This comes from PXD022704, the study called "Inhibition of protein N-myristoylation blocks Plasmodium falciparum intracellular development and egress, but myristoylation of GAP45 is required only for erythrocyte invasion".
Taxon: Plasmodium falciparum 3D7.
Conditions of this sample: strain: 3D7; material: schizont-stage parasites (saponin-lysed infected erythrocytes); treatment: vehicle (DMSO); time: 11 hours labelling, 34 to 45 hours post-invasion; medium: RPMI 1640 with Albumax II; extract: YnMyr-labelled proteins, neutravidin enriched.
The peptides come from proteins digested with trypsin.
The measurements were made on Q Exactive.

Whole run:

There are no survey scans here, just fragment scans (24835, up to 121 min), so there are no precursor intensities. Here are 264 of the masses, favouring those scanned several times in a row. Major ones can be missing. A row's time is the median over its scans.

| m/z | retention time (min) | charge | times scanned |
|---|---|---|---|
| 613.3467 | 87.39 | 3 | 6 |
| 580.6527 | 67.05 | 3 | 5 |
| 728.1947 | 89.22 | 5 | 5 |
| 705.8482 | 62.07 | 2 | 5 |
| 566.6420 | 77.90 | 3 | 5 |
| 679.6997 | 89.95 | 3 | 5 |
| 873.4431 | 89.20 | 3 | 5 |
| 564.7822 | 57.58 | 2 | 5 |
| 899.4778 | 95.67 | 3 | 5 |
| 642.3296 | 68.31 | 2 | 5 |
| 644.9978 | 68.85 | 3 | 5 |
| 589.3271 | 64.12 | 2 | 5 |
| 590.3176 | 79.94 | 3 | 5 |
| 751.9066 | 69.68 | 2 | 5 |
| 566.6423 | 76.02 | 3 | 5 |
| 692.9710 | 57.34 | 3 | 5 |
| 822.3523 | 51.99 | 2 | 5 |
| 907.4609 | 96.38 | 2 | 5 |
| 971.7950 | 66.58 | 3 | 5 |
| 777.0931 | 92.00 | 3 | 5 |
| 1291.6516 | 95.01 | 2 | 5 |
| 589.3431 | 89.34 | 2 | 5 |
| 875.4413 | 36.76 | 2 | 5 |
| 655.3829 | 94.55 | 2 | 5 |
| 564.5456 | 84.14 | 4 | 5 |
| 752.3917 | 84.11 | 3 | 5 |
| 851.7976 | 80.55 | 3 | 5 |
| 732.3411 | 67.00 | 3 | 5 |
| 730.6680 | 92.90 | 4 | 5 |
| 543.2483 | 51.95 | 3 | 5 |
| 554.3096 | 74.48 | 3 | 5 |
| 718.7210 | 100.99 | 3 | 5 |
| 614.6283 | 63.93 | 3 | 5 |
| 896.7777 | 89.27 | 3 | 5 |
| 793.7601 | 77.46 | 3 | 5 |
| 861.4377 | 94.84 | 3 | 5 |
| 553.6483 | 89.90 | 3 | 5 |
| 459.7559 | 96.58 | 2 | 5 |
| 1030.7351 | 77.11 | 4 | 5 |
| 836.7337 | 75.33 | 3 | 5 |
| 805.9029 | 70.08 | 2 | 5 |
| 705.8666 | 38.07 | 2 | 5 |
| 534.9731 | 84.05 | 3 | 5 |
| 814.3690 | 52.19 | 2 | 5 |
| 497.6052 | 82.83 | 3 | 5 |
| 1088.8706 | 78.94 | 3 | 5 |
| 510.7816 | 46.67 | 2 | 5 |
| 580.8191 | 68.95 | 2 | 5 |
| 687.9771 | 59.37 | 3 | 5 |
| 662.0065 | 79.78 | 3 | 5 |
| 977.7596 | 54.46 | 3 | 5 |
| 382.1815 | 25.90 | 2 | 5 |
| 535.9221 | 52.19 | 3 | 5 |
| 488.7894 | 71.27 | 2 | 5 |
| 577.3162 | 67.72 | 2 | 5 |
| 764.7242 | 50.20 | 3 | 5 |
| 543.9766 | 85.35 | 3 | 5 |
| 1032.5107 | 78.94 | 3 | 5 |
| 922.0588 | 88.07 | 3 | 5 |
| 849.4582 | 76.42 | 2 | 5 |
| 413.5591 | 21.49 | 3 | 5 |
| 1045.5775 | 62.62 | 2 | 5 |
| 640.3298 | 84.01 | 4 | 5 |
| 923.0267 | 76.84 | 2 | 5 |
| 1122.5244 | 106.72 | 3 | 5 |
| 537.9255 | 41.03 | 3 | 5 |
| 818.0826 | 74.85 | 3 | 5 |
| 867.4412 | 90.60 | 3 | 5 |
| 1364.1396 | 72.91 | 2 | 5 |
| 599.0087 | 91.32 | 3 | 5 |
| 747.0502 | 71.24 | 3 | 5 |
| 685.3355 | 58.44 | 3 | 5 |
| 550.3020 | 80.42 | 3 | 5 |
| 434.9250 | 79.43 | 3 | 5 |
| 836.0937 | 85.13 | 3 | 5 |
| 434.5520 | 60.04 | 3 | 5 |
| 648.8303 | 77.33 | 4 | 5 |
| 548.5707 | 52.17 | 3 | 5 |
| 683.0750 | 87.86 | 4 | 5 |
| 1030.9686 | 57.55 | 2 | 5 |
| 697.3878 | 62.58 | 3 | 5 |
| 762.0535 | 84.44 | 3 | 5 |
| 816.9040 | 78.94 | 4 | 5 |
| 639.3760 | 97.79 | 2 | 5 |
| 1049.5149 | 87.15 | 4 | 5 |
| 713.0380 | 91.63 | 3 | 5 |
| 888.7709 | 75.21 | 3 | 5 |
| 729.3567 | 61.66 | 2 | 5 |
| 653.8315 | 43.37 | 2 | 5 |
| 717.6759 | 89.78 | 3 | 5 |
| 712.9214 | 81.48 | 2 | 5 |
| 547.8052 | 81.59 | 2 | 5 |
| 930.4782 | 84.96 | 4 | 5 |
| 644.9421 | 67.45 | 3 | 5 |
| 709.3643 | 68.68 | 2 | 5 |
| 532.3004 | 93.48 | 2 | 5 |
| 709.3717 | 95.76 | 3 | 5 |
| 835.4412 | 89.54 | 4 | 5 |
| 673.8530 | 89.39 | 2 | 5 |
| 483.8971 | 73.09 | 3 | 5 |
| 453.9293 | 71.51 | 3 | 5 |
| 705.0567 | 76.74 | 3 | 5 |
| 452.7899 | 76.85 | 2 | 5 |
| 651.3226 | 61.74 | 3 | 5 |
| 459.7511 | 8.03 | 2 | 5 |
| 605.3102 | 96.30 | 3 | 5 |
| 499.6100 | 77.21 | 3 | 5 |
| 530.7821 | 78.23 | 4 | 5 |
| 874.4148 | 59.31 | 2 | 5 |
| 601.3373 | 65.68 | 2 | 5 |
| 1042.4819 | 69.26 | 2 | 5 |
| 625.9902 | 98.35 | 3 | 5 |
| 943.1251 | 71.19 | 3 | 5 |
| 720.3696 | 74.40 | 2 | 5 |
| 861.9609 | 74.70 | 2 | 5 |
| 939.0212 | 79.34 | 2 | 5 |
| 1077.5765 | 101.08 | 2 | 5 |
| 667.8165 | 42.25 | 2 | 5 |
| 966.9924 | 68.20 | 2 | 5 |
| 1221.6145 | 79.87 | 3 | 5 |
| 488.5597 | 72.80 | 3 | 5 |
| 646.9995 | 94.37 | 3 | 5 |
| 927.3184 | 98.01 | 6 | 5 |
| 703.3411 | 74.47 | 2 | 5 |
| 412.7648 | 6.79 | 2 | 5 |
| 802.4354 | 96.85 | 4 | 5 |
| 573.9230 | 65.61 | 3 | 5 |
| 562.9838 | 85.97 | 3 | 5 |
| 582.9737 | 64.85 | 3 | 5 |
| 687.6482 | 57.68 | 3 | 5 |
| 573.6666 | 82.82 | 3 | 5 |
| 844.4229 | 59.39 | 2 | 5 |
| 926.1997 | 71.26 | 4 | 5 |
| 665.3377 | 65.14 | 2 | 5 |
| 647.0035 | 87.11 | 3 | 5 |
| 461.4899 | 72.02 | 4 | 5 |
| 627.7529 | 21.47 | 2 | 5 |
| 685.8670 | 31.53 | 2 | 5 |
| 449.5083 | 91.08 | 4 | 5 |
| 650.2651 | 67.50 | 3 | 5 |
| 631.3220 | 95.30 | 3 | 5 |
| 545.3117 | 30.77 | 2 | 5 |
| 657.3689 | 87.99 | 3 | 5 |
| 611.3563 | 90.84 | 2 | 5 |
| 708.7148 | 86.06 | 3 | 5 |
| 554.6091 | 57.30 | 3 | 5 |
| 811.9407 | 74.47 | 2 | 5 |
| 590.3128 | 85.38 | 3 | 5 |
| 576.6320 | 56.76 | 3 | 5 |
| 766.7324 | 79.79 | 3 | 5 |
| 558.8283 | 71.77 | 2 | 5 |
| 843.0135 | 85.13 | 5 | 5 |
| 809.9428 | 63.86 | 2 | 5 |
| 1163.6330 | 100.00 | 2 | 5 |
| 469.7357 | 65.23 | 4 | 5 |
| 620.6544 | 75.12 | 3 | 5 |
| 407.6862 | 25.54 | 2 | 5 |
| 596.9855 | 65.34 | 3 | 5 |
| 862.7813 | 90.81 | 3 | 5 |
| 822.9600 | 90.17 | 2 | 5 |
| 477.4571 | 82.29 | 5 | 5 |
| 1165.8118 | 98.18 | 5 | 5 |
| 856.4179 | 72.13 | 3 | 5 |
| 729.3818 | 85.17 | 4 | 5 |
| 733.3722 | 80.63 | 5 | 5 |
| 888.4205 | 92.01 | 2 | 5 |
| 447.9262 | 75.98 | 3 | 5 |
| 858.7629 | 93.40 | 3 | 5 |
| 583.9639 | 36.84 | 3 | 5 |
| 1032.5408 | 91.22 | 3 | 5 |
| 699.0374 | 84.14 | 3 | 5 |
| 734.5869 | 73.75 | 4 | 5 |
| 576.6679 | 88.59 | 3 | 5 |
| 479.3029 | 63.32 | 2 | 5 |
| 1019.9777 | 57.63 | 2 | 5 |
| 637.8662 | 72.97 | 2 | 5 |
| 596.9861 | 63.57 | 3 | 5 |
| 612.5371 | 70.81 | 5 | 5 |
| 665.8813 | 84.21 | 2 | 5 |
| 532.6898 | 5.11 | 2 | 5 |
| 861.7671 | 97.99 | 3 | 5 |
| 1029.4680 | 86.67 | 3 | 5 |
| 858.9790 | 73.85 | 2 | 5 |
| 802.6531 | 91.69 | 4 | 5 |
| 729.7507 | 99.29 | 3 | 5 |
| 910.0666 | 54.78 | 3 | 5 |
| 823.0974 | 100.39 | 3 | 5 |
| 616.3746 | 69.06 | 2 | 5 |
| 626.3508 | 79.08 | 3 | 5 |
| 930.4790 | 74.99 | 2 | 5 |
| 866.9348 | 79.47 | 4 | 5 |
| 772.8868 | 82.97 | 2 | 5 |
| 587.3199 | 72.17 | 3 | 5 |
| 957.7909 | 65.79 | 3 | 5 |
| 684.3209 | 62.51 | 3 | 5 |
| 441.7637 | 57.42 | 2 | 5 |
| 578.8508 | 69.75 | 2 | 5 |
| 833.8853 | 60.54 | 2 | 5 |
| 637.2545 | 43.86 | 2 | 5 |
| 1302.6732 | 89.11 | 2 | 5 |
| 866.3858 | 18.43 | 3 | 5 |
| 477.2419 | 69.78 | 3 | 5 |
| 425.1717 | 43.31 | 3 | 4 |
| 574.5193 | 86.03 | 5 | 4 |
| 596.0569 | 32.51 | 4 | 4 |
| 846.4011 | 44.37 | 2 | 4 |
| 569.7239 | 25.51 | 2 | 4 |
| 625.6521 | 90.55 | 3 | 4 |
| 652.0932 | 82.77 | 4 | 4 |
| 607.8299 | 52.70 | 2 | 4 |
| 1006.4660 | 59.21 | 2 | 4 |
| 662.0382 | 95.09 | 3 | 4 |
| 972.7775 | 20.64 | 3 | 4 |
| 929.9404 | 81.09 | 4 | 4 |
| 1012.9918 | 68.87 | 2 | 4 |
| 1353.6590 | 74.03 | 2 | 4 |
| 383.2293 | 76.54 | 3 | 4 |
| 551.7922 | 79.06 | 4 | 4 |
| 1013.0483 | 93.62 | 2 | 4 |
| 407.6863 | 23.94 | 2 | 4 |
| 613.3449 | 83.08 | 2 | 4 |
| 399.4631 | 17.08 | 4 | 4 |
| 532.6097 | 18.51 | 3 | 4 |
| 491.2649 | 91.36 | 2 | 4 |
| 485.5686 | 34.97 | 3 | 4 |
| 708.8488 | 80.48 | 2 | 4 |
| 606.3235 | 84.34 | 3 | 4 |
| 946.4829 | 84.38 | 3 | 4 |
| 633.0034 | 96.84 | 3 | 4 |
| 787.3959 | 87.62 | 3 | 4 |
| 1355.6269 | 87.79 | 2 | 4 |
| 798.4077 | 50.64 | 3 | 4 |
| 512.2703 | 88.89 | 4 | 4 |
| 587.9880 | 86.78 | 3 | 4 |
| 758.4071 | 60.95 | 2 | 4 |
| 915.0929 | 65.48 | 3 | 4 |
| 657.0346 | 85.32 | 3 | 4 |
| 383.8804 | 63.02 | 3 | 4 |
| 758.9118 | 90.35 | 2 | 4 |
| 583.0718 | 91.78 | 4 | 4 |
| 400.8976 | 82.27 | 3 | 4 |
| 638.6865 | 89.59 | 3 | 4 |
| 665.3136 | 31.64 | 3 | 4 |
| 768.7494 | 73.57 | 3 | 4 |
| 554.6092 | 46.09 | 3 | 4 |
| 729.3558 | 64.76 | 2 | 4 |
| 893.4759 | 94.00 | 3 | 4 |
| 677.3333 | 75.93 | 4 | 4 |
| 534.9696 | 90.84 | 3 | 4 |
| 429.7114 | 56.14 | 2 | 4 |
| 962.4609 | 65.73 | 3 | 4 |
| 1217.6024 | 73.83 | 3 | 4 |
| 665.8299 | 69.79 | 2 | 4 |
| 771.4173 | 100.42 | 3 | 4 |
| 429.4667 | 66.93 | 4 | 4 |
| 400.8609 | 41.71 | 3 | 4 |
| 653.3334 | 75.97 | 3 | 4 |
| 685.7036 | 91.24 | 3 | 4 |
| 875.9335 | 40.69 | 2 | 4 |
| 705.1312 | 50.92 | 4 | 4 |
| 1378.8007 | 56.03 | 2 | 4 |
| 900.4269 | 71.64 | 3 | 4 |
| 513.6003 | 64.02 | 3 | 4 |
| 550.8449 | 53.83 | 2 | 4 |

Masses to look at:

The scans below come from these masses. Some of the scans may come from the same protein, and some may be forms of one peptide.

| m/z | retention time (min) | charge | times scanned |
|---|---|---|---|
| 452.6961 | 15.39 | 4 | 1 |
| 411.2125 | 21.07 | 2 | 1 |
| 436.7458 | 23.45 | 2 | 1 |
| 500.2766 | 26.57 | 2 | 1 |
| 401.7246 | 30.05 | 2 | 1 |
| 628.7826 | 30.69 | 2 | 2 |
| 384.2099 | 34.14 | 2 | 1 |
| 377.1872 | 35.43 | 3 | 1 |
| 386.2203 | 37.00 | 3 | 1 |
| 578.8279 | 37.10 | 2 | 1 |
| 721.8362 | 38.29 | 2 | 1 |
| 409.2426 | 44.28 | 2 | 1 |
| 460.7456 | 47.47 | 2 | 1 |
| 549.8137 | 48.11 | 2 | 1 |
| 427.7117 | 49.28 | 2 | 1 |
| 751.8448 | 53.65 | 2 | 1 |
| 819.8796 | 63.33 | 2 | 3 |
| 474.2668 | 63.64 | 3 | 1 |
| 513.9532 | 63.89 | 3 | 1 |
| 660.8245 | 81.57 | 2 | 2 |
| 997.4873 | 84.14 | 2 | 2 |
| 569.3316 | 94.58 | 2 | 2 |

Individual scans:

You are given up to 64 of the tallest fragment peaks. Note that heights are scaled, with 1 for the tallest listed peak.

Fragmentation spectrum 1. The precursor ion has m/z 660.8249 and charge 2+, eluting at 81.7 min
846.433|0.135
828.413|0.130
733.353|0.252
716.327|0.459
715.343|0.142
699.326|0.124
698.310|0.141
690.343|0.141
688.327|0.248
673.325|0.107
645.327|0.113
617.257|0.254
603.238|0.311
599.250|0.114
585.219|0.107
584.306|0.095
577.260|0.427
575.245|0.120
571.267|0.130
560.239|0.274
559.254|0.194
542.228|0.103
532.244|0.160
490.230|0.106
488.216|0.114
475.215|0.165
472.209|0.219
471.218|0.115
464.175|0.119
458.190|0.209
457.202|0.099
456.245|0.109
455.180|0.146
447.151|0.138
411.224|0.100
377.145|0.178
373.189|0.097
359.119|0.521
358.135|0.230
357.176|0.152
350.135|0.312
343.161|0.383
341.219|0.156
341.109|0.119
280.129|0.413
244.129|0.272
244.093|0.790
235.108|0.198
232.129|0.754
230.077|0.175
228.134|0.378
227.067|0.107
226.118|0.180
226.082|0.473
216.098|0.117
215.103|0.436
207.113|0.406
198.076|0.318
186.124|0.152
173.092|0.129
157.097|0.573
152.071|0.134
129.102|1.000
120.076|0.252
Peptide matches:
1) GVSFDNLLNENV - 0.90
From: ER lumen protein retaining receptor 1, putative (PF3D7_1330400.1, Q8IE22)
Interpreted peaks:
a2 129.102
b2 157.097
y2-NH3 215.103
b3-H2O 226.118
y2 232.129
b3 244.129
NLL internal 341.219
y3-H2O 343.161
SFD internal 350.135
LNE internal 357.176
NEN internal 358.135
b4-H2O 373.189
FDN internal 377.145
DNLL internal 456.245
y4-H2O 457.202
y4-NH3 458.190
SFDN internal 464.175
LNEN internal 471.218
y4 475.215
b5-H2O 488.216
FDNL internal 490.230
y5-NH3 571.267
b6-NH3 603.238
b7-H2O 715.343
b7-NH3 716.327
b7 733.353
b8 846.433

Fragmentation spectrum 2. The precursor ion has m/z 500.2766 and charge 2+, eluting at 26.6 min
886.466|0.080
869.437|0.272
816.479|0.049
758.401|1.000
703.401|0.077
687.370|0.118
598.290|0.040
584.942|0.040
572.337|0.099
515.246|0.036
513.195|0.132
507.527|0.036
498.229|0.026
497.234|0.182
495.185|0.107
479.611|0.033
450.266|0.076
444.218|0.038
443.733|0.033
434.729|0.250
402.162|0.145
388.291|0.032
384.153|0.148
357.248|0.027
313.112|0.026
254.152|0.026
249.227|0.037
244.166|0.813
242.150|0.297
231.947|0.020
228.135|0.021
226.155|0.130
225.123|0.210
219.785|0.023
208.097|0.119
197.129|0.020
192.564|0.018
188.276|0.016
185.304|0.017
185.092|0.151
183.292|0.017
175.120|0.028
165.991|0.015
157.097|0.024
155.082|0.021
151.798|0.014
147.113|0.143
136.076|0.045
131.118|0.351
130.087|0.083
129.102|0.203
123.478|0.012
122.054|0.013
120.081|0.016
Peptide matches:
1) LQADNTLPK - 0.99
From: Dicarboxylate/tricarboxylate carrier (PF3D7_0823900, Q8IB73)
Interpreted peaks:
y1-H2O 129.102
y1-NH3 130.087
y1 147.113
b2-NH3 225.123
y2-H2O 226.155
b2 242.150
y2 244.166
y3 357.248
ADNT internal 402.162
y8-H2O^2 434.729
y8^2 443.733
y5 572.337
y6 687.370
y7 758.401
y8-NH3 869.437
y8 886.466

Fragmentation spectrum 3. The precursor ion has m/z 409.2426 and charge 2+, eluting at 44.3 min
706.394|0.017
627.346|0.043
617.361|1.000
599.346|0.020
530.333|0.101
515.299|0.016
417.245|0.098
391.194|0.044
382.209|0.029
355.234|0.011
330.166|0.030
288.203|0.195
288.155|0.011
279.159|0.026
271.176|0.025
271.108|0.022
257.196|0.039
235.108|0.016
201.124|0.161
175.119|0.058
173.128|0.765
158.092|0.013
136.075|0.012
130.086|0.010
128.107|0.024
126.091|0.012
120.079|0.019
Peptide matches:
1) SLSIELR - 0.85
2) another sequence or form - 0.15
From: Formate-nitrite transporter (PF3D7_0316600, O77389)
Interpreted peaks:
y1-NH3 158.092
a2 173.128
y1 175.119
b2 201.124
y2-NH3 271.176
b3 288.155
y2 288.203
SIE internal 330.166
y3 417.245
y4 530.333
y5-H2O 599.346
y5 617.361

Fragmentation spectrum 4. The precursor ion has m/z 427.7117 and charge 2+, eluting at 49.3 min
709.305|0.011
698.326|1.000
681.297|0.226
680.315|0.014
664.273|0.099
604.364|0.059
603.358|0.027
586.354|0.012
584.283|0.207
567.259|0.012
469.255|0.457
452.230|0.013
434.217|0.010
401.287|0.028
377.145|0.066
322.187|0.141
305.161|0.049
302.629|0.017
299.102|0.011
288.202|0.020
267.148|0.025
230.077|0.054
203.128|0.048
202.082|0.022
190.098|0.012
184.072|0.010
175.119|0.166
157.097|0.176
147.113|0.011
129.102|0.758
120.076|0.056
Peptide matches:
1) GVNDFFR - 0.99
From: ER lumen protein retaining receptor 1, putative (PF3D7_1330400.1, Q8IE22)
Interpreted peaks:
a2 129.102
b2 157.097
y1 175.119
ND-CO internal 202.082
ND internal 230.077
y2-NH3 305.161
y2 322.187
NDF internal 377.145
y3-NH3 452.230
y3 469.255
y4-NH3 567.259
y4 584.283
y5-NH3 681.297
y5 698.326

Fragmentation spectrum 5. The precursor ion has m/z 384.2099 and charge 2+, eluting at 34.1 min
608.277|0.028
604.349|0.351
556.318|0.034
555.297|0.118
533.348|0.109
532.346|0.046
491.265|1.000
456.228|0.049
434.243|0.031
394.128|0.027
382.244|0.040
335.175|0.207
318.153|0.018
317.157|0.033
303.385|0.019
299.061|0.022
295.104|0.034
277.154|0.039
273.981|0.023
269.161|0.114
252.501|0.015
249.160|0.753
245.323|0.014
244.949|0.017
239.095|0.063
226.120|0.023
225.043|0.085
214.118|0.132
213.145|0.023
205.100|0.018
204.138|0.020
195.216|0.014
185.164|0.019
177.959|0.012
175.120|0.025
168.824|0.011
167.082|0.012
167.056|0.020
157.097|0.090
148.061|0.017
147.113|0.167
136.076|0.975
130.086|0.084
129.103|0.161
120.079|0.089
Peptide matches:
1) YLGVGMK - 0.98
From: Dicarboxylate/tricarboxylate carrier (PF3D7_0823900, Q8IB73)
Interpreted peaks:
y1-H2O 129.103
y1-NH3 130.086
immonium Y 136.076
y1 147.113
GV internal 157.097
GVG internal 214.118
a2 249.160
b2 277.154
y3 335.175
y4 434.243
y5 491.265
y6 604.349

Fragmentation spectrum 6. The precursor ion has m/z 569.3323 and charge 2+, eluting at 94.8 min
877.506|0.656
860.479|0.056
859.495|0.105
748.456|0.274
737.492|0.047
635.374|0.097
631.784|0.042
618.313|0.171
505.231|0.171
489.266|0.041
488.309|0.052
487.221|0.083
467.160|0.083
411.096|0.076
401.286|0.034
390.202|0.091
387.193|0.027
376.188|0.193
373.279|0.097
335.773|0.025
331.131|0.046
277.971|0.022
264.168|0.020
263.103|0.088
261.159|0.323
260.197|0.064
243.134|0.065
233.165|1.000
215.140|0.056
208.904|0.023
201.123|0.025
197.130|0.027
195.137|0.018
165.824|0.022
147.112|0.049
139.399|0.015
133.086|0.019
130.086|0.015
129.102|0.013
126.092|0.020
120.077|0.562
Peptide matches:
1) FLEIFDIIK - 0.99
From: Phosphoinositide-binding protein, putative (PF3D7_0720700, Q8IBP4)
Interpreted peaks:
y1-H2O 129.102
y1-NH3 130.086
y1 147.112
LE-CO internal 215.140
a2 233.165
LE internal 243.134
y2 260.197
b2 261.159
FD internal 263.103
y3 373.279
IFD internal 376.188
b3 390.202
y4 488.309
IFDI internal 489.266
EIFD internal 505.231
y5 635.374
y6 748.456
y7-H2O 859.495
y7-NH3 860.479
y7 877.506

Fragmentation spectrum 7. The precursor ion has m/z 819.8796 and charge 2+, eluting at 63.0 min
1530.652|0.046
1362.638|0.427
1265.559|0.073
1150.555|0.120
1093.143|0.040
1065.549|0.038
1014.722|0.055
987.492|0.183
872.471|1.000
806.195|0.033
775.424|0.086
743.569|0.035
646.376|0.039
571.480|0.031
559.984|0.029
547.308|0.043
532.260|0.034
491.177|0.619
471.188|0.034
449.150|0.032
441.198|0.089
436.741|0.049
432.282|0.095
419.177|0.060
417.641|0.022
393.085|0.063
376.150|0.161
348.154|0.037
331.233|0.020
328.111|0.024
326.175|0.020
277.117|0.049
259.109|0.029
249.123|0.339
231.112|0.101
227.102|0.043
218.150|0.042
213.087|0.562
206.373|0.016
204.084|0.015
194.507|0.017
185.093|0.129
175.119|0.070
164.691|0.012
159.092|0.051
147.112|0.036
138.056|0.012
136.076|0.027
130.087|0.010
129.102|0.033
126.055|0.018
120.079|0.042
Peptide matches:
1) EFPDYDPEVDTLAK - 0.99
From: 1-acyl-sn-glycerol-3-phosphate acyltransferase, putative (PF3D7_1444300, Q8IL28)
Interpreted peaks:
immonium F 120.079
y1-H2O 129.102
y1-NH3 130.087
immonium Y 136.076
y1 147.112
PD-CO internal 185.093
PD internal 213.087
y2 218.150
PE internal 227.102
a2 249.123
b2-H2O 259.109
b2 277.117
y3 331.233
PDY internal 376.150
y4 432.282
y8^2 436.741
DPEV internal 441.198
b4-H2O 471.188
PDYD internal 491.177
y5 547.308
y6 646.376
y7 775.424
y8 872.471
y9 987.492
y10 1150.555
y12 1362.638

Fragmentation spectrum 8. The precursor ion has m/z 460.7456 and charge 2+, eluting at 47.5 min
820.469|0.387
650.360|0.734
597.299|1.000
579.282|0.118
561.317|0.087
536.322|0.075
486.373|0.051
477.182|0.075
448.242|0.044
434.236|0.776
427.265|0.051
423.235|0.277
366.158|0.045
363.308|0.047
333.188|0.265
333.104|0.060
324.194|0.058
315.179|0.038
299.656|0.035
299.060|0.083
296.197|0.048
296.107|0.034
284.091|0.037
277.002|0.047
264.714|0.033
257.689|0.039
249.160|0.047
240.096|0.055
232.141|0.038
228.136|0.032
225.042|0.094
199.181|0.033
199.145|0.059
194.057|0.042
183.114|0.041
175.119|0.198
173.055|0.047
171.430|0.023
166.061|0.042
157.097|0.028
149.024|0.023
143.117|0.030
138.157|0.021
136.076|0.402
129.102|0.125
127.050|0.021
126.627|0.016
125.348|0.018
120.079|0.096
Peptide matches:
1) [Gln->pyro-Glu]-QVIYTTGR - 0.99
From: Dicarboxylate/tricarboxylate carrier (PF3D7_0823900, Q8IB73)
Interpreted peaks:
immonium Y 136.076
y1 175.119
a2 183.114
y2 232.141
a3 296.197
y3-H2O 315.179
b3 324.194
y3 333.188
y4 434.236
y5 597.299

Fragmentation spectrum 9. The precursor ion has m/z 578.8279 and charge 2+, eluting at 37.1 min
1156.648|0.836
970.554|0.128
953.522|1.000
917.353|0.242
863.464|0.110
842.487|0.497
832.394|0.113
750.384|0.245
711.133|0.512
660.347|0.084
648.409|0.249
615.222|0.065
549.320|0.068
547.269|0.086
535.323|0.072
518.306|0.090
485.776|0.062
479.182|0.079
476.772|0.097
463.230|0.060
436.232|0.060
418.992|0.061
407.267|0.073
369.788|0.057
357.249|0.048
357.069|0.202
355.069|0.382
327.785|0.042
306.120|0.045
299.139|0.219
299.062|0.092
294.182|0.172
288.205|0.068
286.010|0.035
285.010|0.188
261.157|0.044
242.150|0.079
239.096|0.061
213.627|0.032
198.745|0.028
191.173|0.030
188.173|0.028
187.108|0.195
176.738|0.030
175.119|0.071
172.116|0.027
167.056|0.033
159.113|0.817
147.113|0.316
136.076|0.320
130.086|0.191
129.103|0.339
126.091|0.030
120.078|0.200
Peptide matches:
1) SVQGHLQLFK - 0.99
From: 1-acyl-sn-glycerol-3-phosphate acyltransferase, putative (PF3D7_1444300, Q8IL28)
Interpreted peaks:
immonium F 120.078
y1-H2O 129.103
y1-NH3 130.086
y1 147.113
a2 159.113
b2 187.108
LQ internal 242.150
LF internal 261.157
y2 294.182
y3 407.267
QGHL internal 436.232
y8^2 485.776
y4-NH3 518.306
y4 535.323
y5 648.409
b7 750.384
y7 842.487
b8 863.464
y8-NH3 953.522
y8 970.554
parent 1156.648

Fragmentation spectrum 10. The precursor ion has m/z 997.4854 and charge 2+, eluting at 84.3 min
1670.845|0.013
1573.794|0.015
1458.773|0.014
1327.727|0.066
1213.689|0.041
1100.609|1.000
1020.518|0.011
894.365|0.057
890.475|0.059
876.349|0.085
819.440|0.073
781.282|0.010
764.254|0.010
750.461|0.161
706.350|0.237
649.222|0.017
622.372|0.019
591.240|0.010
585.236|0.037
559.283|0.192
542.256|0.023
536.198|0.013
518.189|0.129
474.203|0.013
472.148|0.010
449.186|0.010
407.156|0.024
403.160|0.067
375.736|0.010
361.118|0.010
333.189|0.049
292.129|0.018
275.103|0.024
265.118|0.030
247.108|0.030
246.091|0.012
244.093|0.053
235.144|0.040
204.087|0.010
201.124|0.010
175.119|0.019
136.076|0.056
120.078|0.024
Peptide matches:
1) EYQDMNIPLAIFPEGTR - 0.99
From: 1-acyl-sn-glycerol-3-phosphate acyltransferase, putative (PF3D7_1444300, Q8IL28)
Interpreted peaks:
immonium F 120.078
immonium Y 136.076
y1 175.119
QD internal 244.093
MN internal 246.091
a2 265.118
b2-H2O 275.103
YQ internal 292.129
y3 333.189
DMN internal 361.118
b3-H2O 403.160
YQD internal 407.156
DMNI internal 474.203
b4-H2O 518.189
b4 536.198
y5-NH3 542.256
y5 559.283
b5-H2O 649.222
y6 706.350
b6-NH3 764.254
b6 781.282
y7 819.440
b7-H2O 876.349
y8 890.475
b7 894.365
y10 1100.609
y11 1213.689
y12 1327.727
y13 1458.773
y14 1573.794

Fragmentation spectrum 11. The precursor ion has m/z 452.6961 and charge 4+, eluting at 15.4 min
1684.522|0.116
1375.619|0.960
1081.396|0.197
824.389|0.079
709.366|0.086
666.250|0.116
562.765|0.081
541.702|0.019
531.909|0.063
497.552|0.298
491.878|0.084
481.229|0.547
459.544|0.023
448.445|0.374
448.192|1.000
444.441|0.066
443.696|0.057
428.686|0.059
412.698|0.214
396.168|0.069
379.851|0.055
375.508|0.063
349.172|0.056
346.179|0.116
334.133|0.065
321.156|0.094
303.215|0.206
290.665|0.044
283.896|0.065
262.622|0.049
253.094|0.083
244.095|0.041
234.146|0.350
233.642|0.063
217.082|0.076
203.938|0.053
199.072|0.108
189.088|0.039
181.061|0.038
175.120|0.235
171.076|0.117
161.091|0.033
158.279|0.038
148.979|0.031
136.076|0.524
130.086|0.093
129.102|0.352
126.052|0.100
Peptide matches:
1) ESTDHNYHDENYKR - 0.99
From: Phosphoinositide-binding protein, putative (PF3D7_0720700, Q8IBP4)
Interpreted peaks:
immonium Y 136.076
y1 175.120
a2 189.088
b2-H2O 199.072
b2 217.082
y3^2 233.642
EN internal 244.095
DH internal 253.094
y4^2 290.665
y2 303.215
y7^3 321.156
y5-H2O^2 346.179
y8^3 375.508
y6^2 412.698
parent-H2O^4 448.192
parent-NH3^4 448.445
y7^2 481.229
y11^3 497.552
b9-NH3^2 541.702
y8^2 562.765
b6-H2O 666.250
y5 709.366
y6 824.389
b9-H2O 1081.396
y10 1375.619

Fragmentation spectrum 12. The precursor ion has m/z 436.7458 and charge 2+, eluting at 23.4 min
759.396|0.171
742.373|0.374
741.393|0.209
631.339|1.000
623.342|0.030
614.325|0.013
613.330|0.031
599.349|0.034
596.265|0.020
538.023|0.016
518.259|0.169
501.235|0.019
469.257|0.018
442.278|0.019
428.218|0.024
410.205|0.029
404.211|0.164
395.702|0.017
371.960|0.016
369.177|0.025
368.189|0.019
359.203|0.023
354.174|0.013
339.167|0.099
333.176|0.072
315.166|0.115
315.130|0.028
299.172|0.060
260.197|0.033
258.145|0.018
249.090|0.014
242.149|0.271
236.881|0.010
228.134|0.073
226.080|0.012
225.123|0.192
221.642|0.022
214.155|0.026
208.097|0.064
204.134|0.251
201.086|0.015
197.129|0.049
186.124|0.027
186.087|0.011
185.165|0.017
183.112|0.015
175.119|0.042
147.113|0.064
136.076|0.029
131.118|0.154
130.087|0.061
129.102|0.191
Peptide matches:
1) IQLNAEGK - 0.99
From: Dicarboxylate/tricarboxylate carrier (PF3D7_0823900, Q8IB73)
Interpreted peaks:
y1-H2O 129.102
y1-NH3 130.087
y1 147.113
NA internal 186.087
y2-H2O 186.124
AE internal 201.086
y2 204.134
a2 214.155
b2-NH3 225.123
LN internal 228.134
b2 242.149
LNA internal 299.172
NAE internal 315.130
y3-H2O 315.166
y3 333.176
y4 404.211
y5-NH3 501.235
y5 518.259
y6-H2O 613.330
y6 631.339
y7-H2O 741.393
y7-NH3 742.373
y7 759.396

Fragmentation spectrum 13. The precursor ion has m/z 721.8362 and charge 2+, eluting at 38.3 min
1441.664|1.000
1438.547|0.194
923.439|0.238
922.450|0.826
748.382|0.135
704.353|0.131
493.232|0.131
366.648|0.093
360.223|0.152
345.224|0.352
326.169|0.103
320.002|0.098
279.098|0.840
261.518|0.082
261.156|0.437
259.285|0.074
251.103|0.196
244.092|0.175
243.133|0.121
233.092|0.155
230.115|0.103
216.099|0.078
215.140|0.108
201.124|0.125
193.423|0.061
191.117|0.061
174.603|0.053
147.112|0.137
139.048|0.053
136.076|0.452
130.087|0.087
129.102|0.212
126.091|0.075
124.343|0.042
Peptide matches:
1) YDLESSSSVDVNK - 0.99
From: Dicarboxylate/tricarboxylate carrier (PF3D7_0823900, Q8IB73)
Interpreted peaks:
y1-H2O 129.102
y1-NH3 130.087
immonium Y 136.076
y1 147.112
LE-CO internal 215.140
LE internal 243.133
a2 251.103
y2 261.156
b2 279.098
y3 360.223
y7 748.382
y9 922.450

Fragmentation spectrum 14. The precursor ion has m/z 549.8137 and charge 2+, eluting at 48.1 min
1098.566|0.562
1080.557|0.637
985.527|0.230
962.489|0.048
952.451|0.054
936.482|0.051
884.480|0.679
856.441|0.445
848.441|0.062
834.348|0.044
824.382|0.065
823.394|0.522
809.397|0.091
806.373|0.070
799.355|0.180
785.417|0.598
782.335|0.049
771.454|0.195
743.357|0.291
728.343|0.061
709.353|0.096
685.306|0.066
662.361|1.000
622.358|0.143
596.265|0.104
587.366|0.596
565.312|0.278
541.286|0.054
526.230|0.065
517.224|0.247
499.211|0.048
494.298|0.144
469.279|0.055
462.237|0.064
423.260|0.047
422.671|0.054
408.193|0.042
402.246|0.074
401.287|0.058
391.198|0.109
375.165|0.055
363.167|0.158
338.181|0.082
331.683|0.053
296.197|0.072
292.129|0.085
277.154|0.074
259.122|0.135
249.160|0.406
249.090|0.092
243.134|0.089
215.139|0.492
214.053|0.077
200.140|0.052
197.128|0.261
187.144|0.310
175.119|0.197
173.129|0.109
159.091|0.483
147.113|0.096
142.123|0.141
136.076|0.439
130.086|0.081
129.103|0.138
Peptide matches:
1) ITVYQAYIK - 0.99
From: Formate-nitrite transporter (PF3D7_0316600, O77389)
Interpreted peaks:
y1-H2O 129.103
y1-NH3 130.086
immonium Y 136.076
y1 147.113
a2 187.144
b2-H2O 197.128
b2 215.139
b3-H2O 296.197
YQA internal 363.167
VYQ internal 391.198
y3 423.260
VYQA internal 462.237
y4 494.298
YQAY internal 526.230
y5 622.358
y6 785.417
y7 884.480
y8 985.527

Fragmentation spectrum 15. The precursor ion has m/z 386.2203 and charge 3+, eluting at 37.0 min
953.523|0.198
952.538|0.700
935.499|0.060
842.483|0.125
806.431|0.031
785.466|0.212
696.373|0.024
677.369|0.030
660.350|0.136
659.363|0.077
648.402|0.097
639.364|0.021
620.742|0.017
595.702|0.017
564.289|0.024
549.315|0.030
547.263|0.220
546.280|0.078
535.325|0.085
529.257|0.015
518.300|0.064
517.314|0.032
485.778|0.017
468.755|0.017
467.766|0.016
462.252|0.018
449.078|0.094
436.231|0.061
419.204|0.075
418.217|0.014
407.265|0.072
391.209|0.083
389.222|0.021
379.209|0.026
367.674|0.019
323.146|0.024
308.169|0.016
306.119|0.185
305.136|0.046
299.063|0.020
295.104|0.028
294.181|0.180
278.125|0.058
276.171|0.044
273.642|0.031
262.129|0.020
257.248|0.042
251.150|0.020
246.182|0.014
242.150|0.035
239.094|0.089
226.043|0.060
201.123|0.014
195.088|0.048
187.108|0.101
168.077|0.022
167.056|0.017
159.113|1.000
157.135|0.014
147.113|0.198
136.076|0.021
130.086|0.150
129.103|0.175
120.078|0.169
Same neutral mass as scan 9, in a different charge state and at about the same time. Shared peaks include that scan's b2, y1, y2, y3, y4, y5, y7 and y8^2.
Peptide matches:
1) SVQGHLQLFK - 0.99
From: 1-acyl-sn-glycerol-3-phosphate acyltransferase, putative (PF3D7_1444300, Q8IL28)
Interpreted peaks:
immonium F 120.078
y1-H2O 129.103
y1-NH3 130.086
y1 147.113
a2 159.113
b2 187.108
GH internal 195.088
LQ internal 242.150
HL internal 251.150
y2-H2O 276.171
y2 294.181
GHL internal 308.169
QGH internal 323.146
HLQ internal 379.209
y3 407.265
QGHL internal 436.231
y8^2 485.778
y4-H2O 517.314
y4-NH3 518.300
y4 535.325
y5 648.402
y6 785.466
y7 842.483
y8-NH3 953.523

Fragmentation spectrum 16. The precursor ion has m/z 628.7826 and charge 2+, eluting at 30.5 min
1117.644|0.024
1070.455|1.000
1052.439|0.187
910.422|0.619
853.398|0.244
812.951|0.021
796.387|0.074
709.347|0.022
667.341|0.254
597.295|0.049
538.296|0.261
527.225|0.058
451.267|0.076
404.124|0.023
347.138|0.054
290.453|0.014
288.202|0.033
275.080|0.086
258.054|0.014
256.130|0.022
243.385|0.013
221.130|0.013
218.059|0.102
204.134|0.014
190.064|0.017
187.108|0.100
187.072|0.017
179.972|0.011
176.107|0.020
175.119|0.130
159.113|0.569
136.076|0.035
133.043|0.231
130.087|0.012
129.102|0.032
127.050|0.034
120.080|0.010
Peptide matches:
1) SVC[Carbamidomethyl]GGEESYIR - 0.99
From: Formate-nitrite transporter (PF3D7_0316600, O77389)
Interpreted peaks:
immonium C(cam) 133.043
immonium Y 136.076
a2 159.113
y1 175.119
GE internal 187.072
b2 187.108
C[Carbamidomethyl]G-CO internal 190.064
C[Carbamidomethyl]G internal 218.059
C[Carbamidomethyl]GG internal 275.080
y2 288.202
b3 347.138
C[Carbamidomethyl]GGE internal 404.124
y3 451.267
y9-NH3^2 527.225
y4 538.296
y5 667.341
y6 796.387
y7 853.398
y8 910.422
y9-H2O 1052.439
y9 1070.455

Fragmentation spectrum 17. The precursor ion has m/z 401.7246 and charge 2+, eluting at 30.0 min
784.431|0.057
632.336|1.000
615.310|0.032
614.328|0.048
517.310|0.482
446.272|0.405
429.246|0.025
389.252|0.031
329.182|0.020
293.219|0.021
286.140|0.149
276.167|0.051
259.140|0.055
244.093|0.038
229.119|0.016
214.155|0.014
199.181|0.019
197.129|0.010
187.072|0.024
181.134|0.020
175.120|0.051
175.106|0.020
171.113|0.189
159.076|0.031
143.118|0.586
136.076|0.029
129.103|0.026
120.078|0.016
Peptide matches:
1) GLDAGLTR - 0.99
From: Dicarboxylate/tricarboxylate carrier (PF3D7_0823900, Q8IB73)
Interpreted peaks:
a2 143.118
DA-CO internal 159.076
b2 171.113
y1 175.120
DA internal 187.072
LD internal 229.119
DAG internal 244.093
y2-NH3 259.140
y2 276.167
b3 286.140
y3 389.252
y4-NH3 429.246
y4 446.272
y5 517.310
y6-H2O 614.328
y6-NH3 615.310
y6 632.336

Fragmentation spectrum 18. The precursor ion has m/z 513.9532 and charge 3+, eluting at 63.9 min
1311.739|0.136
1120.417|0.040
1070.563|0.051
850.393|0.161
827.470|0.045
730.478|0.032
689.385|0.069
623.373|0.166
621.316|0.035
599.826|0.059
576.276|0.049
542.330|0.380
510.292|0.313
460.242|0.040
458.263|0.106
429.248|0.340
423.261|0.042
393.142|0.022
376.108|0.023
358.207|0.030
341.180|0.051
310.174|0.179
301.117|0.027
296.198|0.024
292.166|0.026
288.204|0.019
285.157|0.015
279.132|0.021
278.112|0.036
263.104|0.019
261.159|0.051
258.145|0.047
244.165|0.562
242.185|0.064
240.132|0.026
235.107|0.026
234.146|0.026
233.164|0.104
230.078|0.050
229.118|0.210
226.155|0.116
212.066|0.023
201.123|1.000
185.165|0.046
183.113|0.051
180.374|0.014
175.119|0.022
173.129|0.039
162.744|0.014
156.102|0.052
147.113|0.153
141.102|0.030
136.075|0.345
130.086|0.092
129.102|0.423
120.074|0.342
Peptide matches:
1) DIIKNEGFLSLYK - 0.99
From: Dicarboxylate/tricarboxylate carrier (PF3D7_0823900, Q8IB73)
Interpreted peaks:
y1-H2O 129.102
y1-NH3 130.086
immonium Y 136.075
y1 147.113
a2 201.123
b2 229.118
FL-CO internal 233.164
IK internal 242.185
FL internal 261.159
y2-H2O 292.166
y2 310.174
y3 423.261
y4 510.292
y10^2 599.826
y5 623.373
y7 827.470
y9 1070.563
y11 1311.739
Probable co-eluting peptide: KESLYNDFIANPK (3+, m/z 513.60): y2 244.165, b2 258.145, y3 358.207, y4 429.248, b4 458.263, y5 542.330, b7 850.393

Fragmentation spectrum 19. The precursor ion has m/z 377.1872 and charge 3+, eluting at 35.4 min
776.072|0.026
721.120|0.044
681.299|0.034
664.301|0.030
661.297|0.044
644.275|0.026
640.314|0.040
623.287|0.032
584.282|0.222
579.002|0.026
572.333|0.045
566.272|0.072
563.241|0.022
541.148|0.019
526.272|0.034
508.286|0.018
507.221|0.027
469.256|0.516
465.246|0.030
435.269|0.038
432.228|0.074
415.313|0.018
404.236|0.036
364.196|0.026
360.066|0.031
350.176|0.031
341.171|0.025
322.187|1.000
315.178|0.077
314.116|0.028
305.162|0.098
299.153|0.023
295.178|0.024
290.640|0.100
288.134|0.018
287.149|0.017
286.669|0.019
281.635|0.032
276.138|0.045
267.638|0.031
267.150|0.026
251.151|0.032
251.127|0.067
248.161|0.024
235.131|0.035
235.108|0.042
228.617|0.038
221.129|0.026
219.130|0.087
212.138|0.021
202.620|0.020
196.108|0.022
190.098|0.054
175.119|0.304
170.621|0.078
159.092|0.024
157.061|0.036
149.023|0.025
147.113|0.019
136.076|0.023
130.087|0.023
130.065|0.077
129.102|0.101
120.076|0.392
Against scan 4, the neutral mass is about 275.13 Da heavier. Shared peaks include that scan's y1, y2, y3 and y4. Moved by the same mass: that scan's b2 to 432.228 (b4 here).
Peptide matches:
1) M[Oxidation]KGVNDFFR - 0.99
From: ER lumen protein retaining receptor 1, putative (PF3D7_1330400.1, Q8IE22)
Interpreted peaks:
y1 175.119
b2-CH4SO 212.138
y3^2 235.131
b2 276.138
a3 305.162
y2 322.187
b4 432.228
y3 469.256
y4-H2O 566.272
y4 584.282
b6-NH3 644.275
b6 661.297
y5-NH3 681.299

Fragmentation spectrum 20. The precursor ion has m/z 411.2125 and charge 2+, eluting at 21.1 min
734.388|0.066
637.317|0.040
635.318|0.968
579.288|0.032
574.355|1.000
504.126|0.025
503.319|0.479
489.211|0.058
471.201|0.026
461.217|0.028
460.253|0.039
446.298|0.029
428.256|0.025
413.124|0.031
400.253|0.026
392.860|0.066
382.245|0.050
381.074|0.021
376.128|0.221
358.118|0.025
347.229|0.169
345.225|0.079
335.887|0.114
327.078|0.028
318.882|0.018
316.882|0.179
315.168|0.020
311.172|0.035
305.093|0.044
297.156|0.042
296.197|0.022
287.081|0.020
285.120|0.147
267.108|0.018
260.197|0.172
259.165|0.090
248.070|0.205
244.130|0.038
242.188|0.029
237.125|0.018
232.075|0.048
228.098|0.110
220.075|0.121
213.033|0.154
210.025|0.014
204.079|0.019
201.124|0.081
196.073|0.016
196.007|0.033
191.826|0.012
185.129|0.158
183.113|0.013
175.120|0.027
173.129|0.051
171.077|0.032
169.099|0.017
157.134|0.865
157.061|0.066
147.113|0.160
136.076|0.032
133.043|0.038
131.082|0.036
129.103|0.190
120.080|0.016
Peptide matches:
1) SC[Carbamidomethyl]AGVSLK - 0.99
From: ER lumen protein retaining receptor 1, putative (PF3D7_1330400.1, Q8IE22)
Interpreted peaks:
y1-H2O 129.103
immonium C(cam) 133.043
y1 147.113
a2 220.075
y2-H2O 242.188
GVS internal 244.130
b2 248.070
y2 260.197
AGVS internal 315.168
y3 347.229
b4-H2O 358.118
b4 376.128
y4 446.298
y5 503.319
y6 574.355
y7 734.388

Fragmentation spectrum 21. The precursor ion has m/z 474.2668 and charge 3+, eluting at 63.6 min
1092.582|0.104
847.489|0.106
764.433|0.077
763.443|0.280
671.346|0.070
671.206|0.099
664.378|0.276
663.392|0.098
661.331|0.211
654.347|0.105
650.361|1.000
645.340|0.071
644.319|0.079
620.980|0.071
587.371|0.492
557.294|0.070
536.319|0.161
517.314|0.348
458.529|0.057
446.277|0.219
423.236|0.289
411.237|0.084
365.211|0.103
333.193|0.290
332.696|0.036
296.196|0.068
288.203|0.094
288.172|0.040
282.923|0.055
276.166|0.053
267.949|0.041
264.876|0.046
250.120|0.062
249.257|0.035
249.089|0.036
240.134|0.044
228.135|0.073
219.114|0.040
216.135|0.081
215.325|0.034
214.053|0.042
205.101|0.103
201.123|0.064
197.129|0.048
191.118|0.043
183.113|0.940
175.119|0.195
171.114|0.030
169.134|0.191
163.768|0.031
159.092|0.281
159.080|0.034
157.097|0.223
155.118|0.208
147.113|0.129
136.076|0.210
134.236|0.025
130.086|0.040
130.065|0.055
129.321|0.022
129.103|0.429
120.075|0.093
Peptide matches:
1) ISKEEGLFALWK - 0.99
From: Dicarboxylate/tricarboxylate carrier (PF3D7_0823900, Q8IB73)
Interpreted peaks:
y1-H2O 129.103
y1-NH3 130.086
y1 147.113
immonium W 159.092
b2-H2O 183.113
b2 201.123
y5^2 332.696
y2 333.193
y3 446.277
y4 517.314
b6 644.319
y11-H2O^2 645.340
y11^2 654.347
y5 664.378
y9 1092.582

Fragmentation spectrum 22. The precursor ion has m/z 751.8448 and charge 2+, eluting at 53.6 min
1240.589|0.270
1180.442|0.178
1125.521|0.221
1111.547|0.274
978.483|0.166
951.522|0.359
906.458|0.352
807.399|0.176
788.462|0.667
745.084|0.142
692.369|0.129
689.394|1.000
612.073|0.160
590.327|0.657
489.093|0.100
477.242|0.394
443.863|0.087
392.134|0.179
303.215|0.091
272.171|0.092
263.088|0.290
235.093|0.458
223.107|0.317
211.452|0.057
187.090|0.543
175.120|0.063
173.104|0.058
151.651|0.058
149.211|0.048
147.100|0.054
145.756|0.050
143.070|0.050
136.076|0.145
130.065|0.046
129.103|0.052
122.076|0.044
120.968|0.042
Peptide matches:
1) MMEC[Carbamidomethyl]YVVLNTSR - 0.99
From: ER lumen protein retaining receptor 1, putative (PF3D7_1330400.1, Q8IE22)
Interpreted peaks:
immonium Y 136.076
y1 175.120
a2 235.093
b2 263.088
b3 392.134
y4 477.242
y5 590.327
y6 689.394
y7 788.462
y8 951.522
y9 1111.547
y10 1240.589

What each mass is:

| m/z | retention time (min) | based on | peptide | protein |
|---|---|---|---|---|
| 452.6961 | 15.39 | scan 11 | ESTDHNYHDENYKR | Phosphoinositide-binding protein, putative (Q8IBP4) |
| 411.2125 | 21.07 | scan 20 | SC[Carbamidomethyl]AGVSLK | ER lumen protein retaining receptor 1, putative (Q8IE22) |
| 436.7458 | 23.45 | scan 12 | IQLNAEGK | Dicarboxylate/tricarboxylate carrier (Q8IB73) |
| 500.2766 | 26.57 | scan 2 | LQADNTLPK | Dicarboxylate/tricarboxylate carrier (Q8IB73) |
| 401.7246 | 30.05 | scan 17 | GLDAGLTR | Dicarboxylate/tricarboxylate carrier (Q8IB73) |
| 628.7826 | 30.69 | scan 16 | SVC[Carbamidomethyl]GGEESYIR | PF3D7_0316600 |
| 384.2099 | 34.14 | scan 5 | YLGVGMK | Dicarboxylate/tricarboxylate carrier (Q8IB73) |
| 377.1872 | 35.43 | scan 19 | M[Oxidation]KGVNDFFR | ER lumen protein retaining receptor 1, putative (Q8IE22) |
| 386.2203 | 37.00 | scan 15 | SVQGHLQLFK | 1-acyl-sn-glycerol-3-phosphate acyltransferase, putative (Q8IL28) |
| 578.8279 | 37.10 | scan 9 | SVQGHLQLFK | 1-acyl-sn-glycerol-3-phosphate acyltransferase, putative (Q8IL28) |
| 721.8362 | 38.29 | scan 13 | YDLESSSSVDVNK | Dicarboxylate/tricarboxylate carrier (Q8IB73) |
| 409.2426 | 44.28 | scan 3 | SLSIELR | PF3D7_0316600 |
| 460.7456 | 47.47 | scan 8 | [Gln->pyro-Glu]-QVIYTTGR | Dicarboxylate/tricarboxylate carrier (Q8IB73) |
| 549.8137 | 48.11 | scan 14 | ITVYQAYIK | PF3D7_0316600 |
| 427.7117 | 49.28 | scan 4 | GVNDFFR | ER lumen protein retaining receptor 1, putative (Q8IE22) |
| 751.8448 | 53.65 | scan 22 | MMEC[Carbamidomethyl]YVVLNTSR | ER lumen protein retaining receptor 1, putative (Q8IE22) |
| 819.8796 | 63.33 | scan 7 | EFPDYDPEVDTLAK | 1-acyl-sn-glycerol-3-phosphate acyltransferase, putative (Q8IL28) |
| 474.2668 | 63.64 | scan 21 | ISKEEGLFALWK | Dicarboxylate/tricarboxylate carrier (Q8IB73) |
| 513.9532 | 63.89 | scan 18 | DIIKNEGFLSLYK | Dicarboxylate/tricarboxylate carrier (Q8IB73) |
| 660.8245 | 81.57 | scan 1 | GVSFDNLLNENV | ER lumen protein retaining receptor 1, putative (Q8IE22) |
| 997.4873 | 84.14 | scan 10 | EYQDMNIPLAIFPEGTR | 1-acyl-sn-glycerol-3-phosphate acyltransferase, putative (Q8IL28) |
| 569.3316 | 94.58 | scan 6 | FLEIFDIIK | Phosphoinositide-binding protein, putative (Q8IBP4) |

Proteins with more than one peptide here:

- Scans 1, 4, 19, 20 and 22: 5 peptides of ER lumen protein retaining receptor 1, putative (PF3D7_1330400.1, Q8IE22). These scans cover residues 1-9, 77-96 and 273-284 of its 284 residues.
- Scans 2, 5, 8, 12, 13, 17, 18 and 21: 8 peptides of Dicarboxylate/tricarboxylate carrier (PF3D7_0823900, Q8IB73). These scans cover residues 8-20, 59-66, 78-106, 154-162, 178-189 and 219-225 of its 318 residues.
- Scans 3, 14 and 16: 3 peptides of Formate-nitrite transporter (PF3D7_0316600, O77389). These scans cover residues 17-27, 248-256 and 302-308 of its 309 residues.
- Scans 6 and 11: 2 peptides of Phosphoinositide-binding protein, putative (PF3D7_0720700, Q8IBP4). These scans cover residues 1825-1838 and 1952-1960 of its 2166 residues.
- Scans 7, 9, 10 and 15: 3 peptides of 1-acyl-sn-glycerol-3-phosphate acyltransferase, putative (PF3D7_1444300, Q8IL28). These scans cover residues 172-198 and 269-282 of its 292 residues.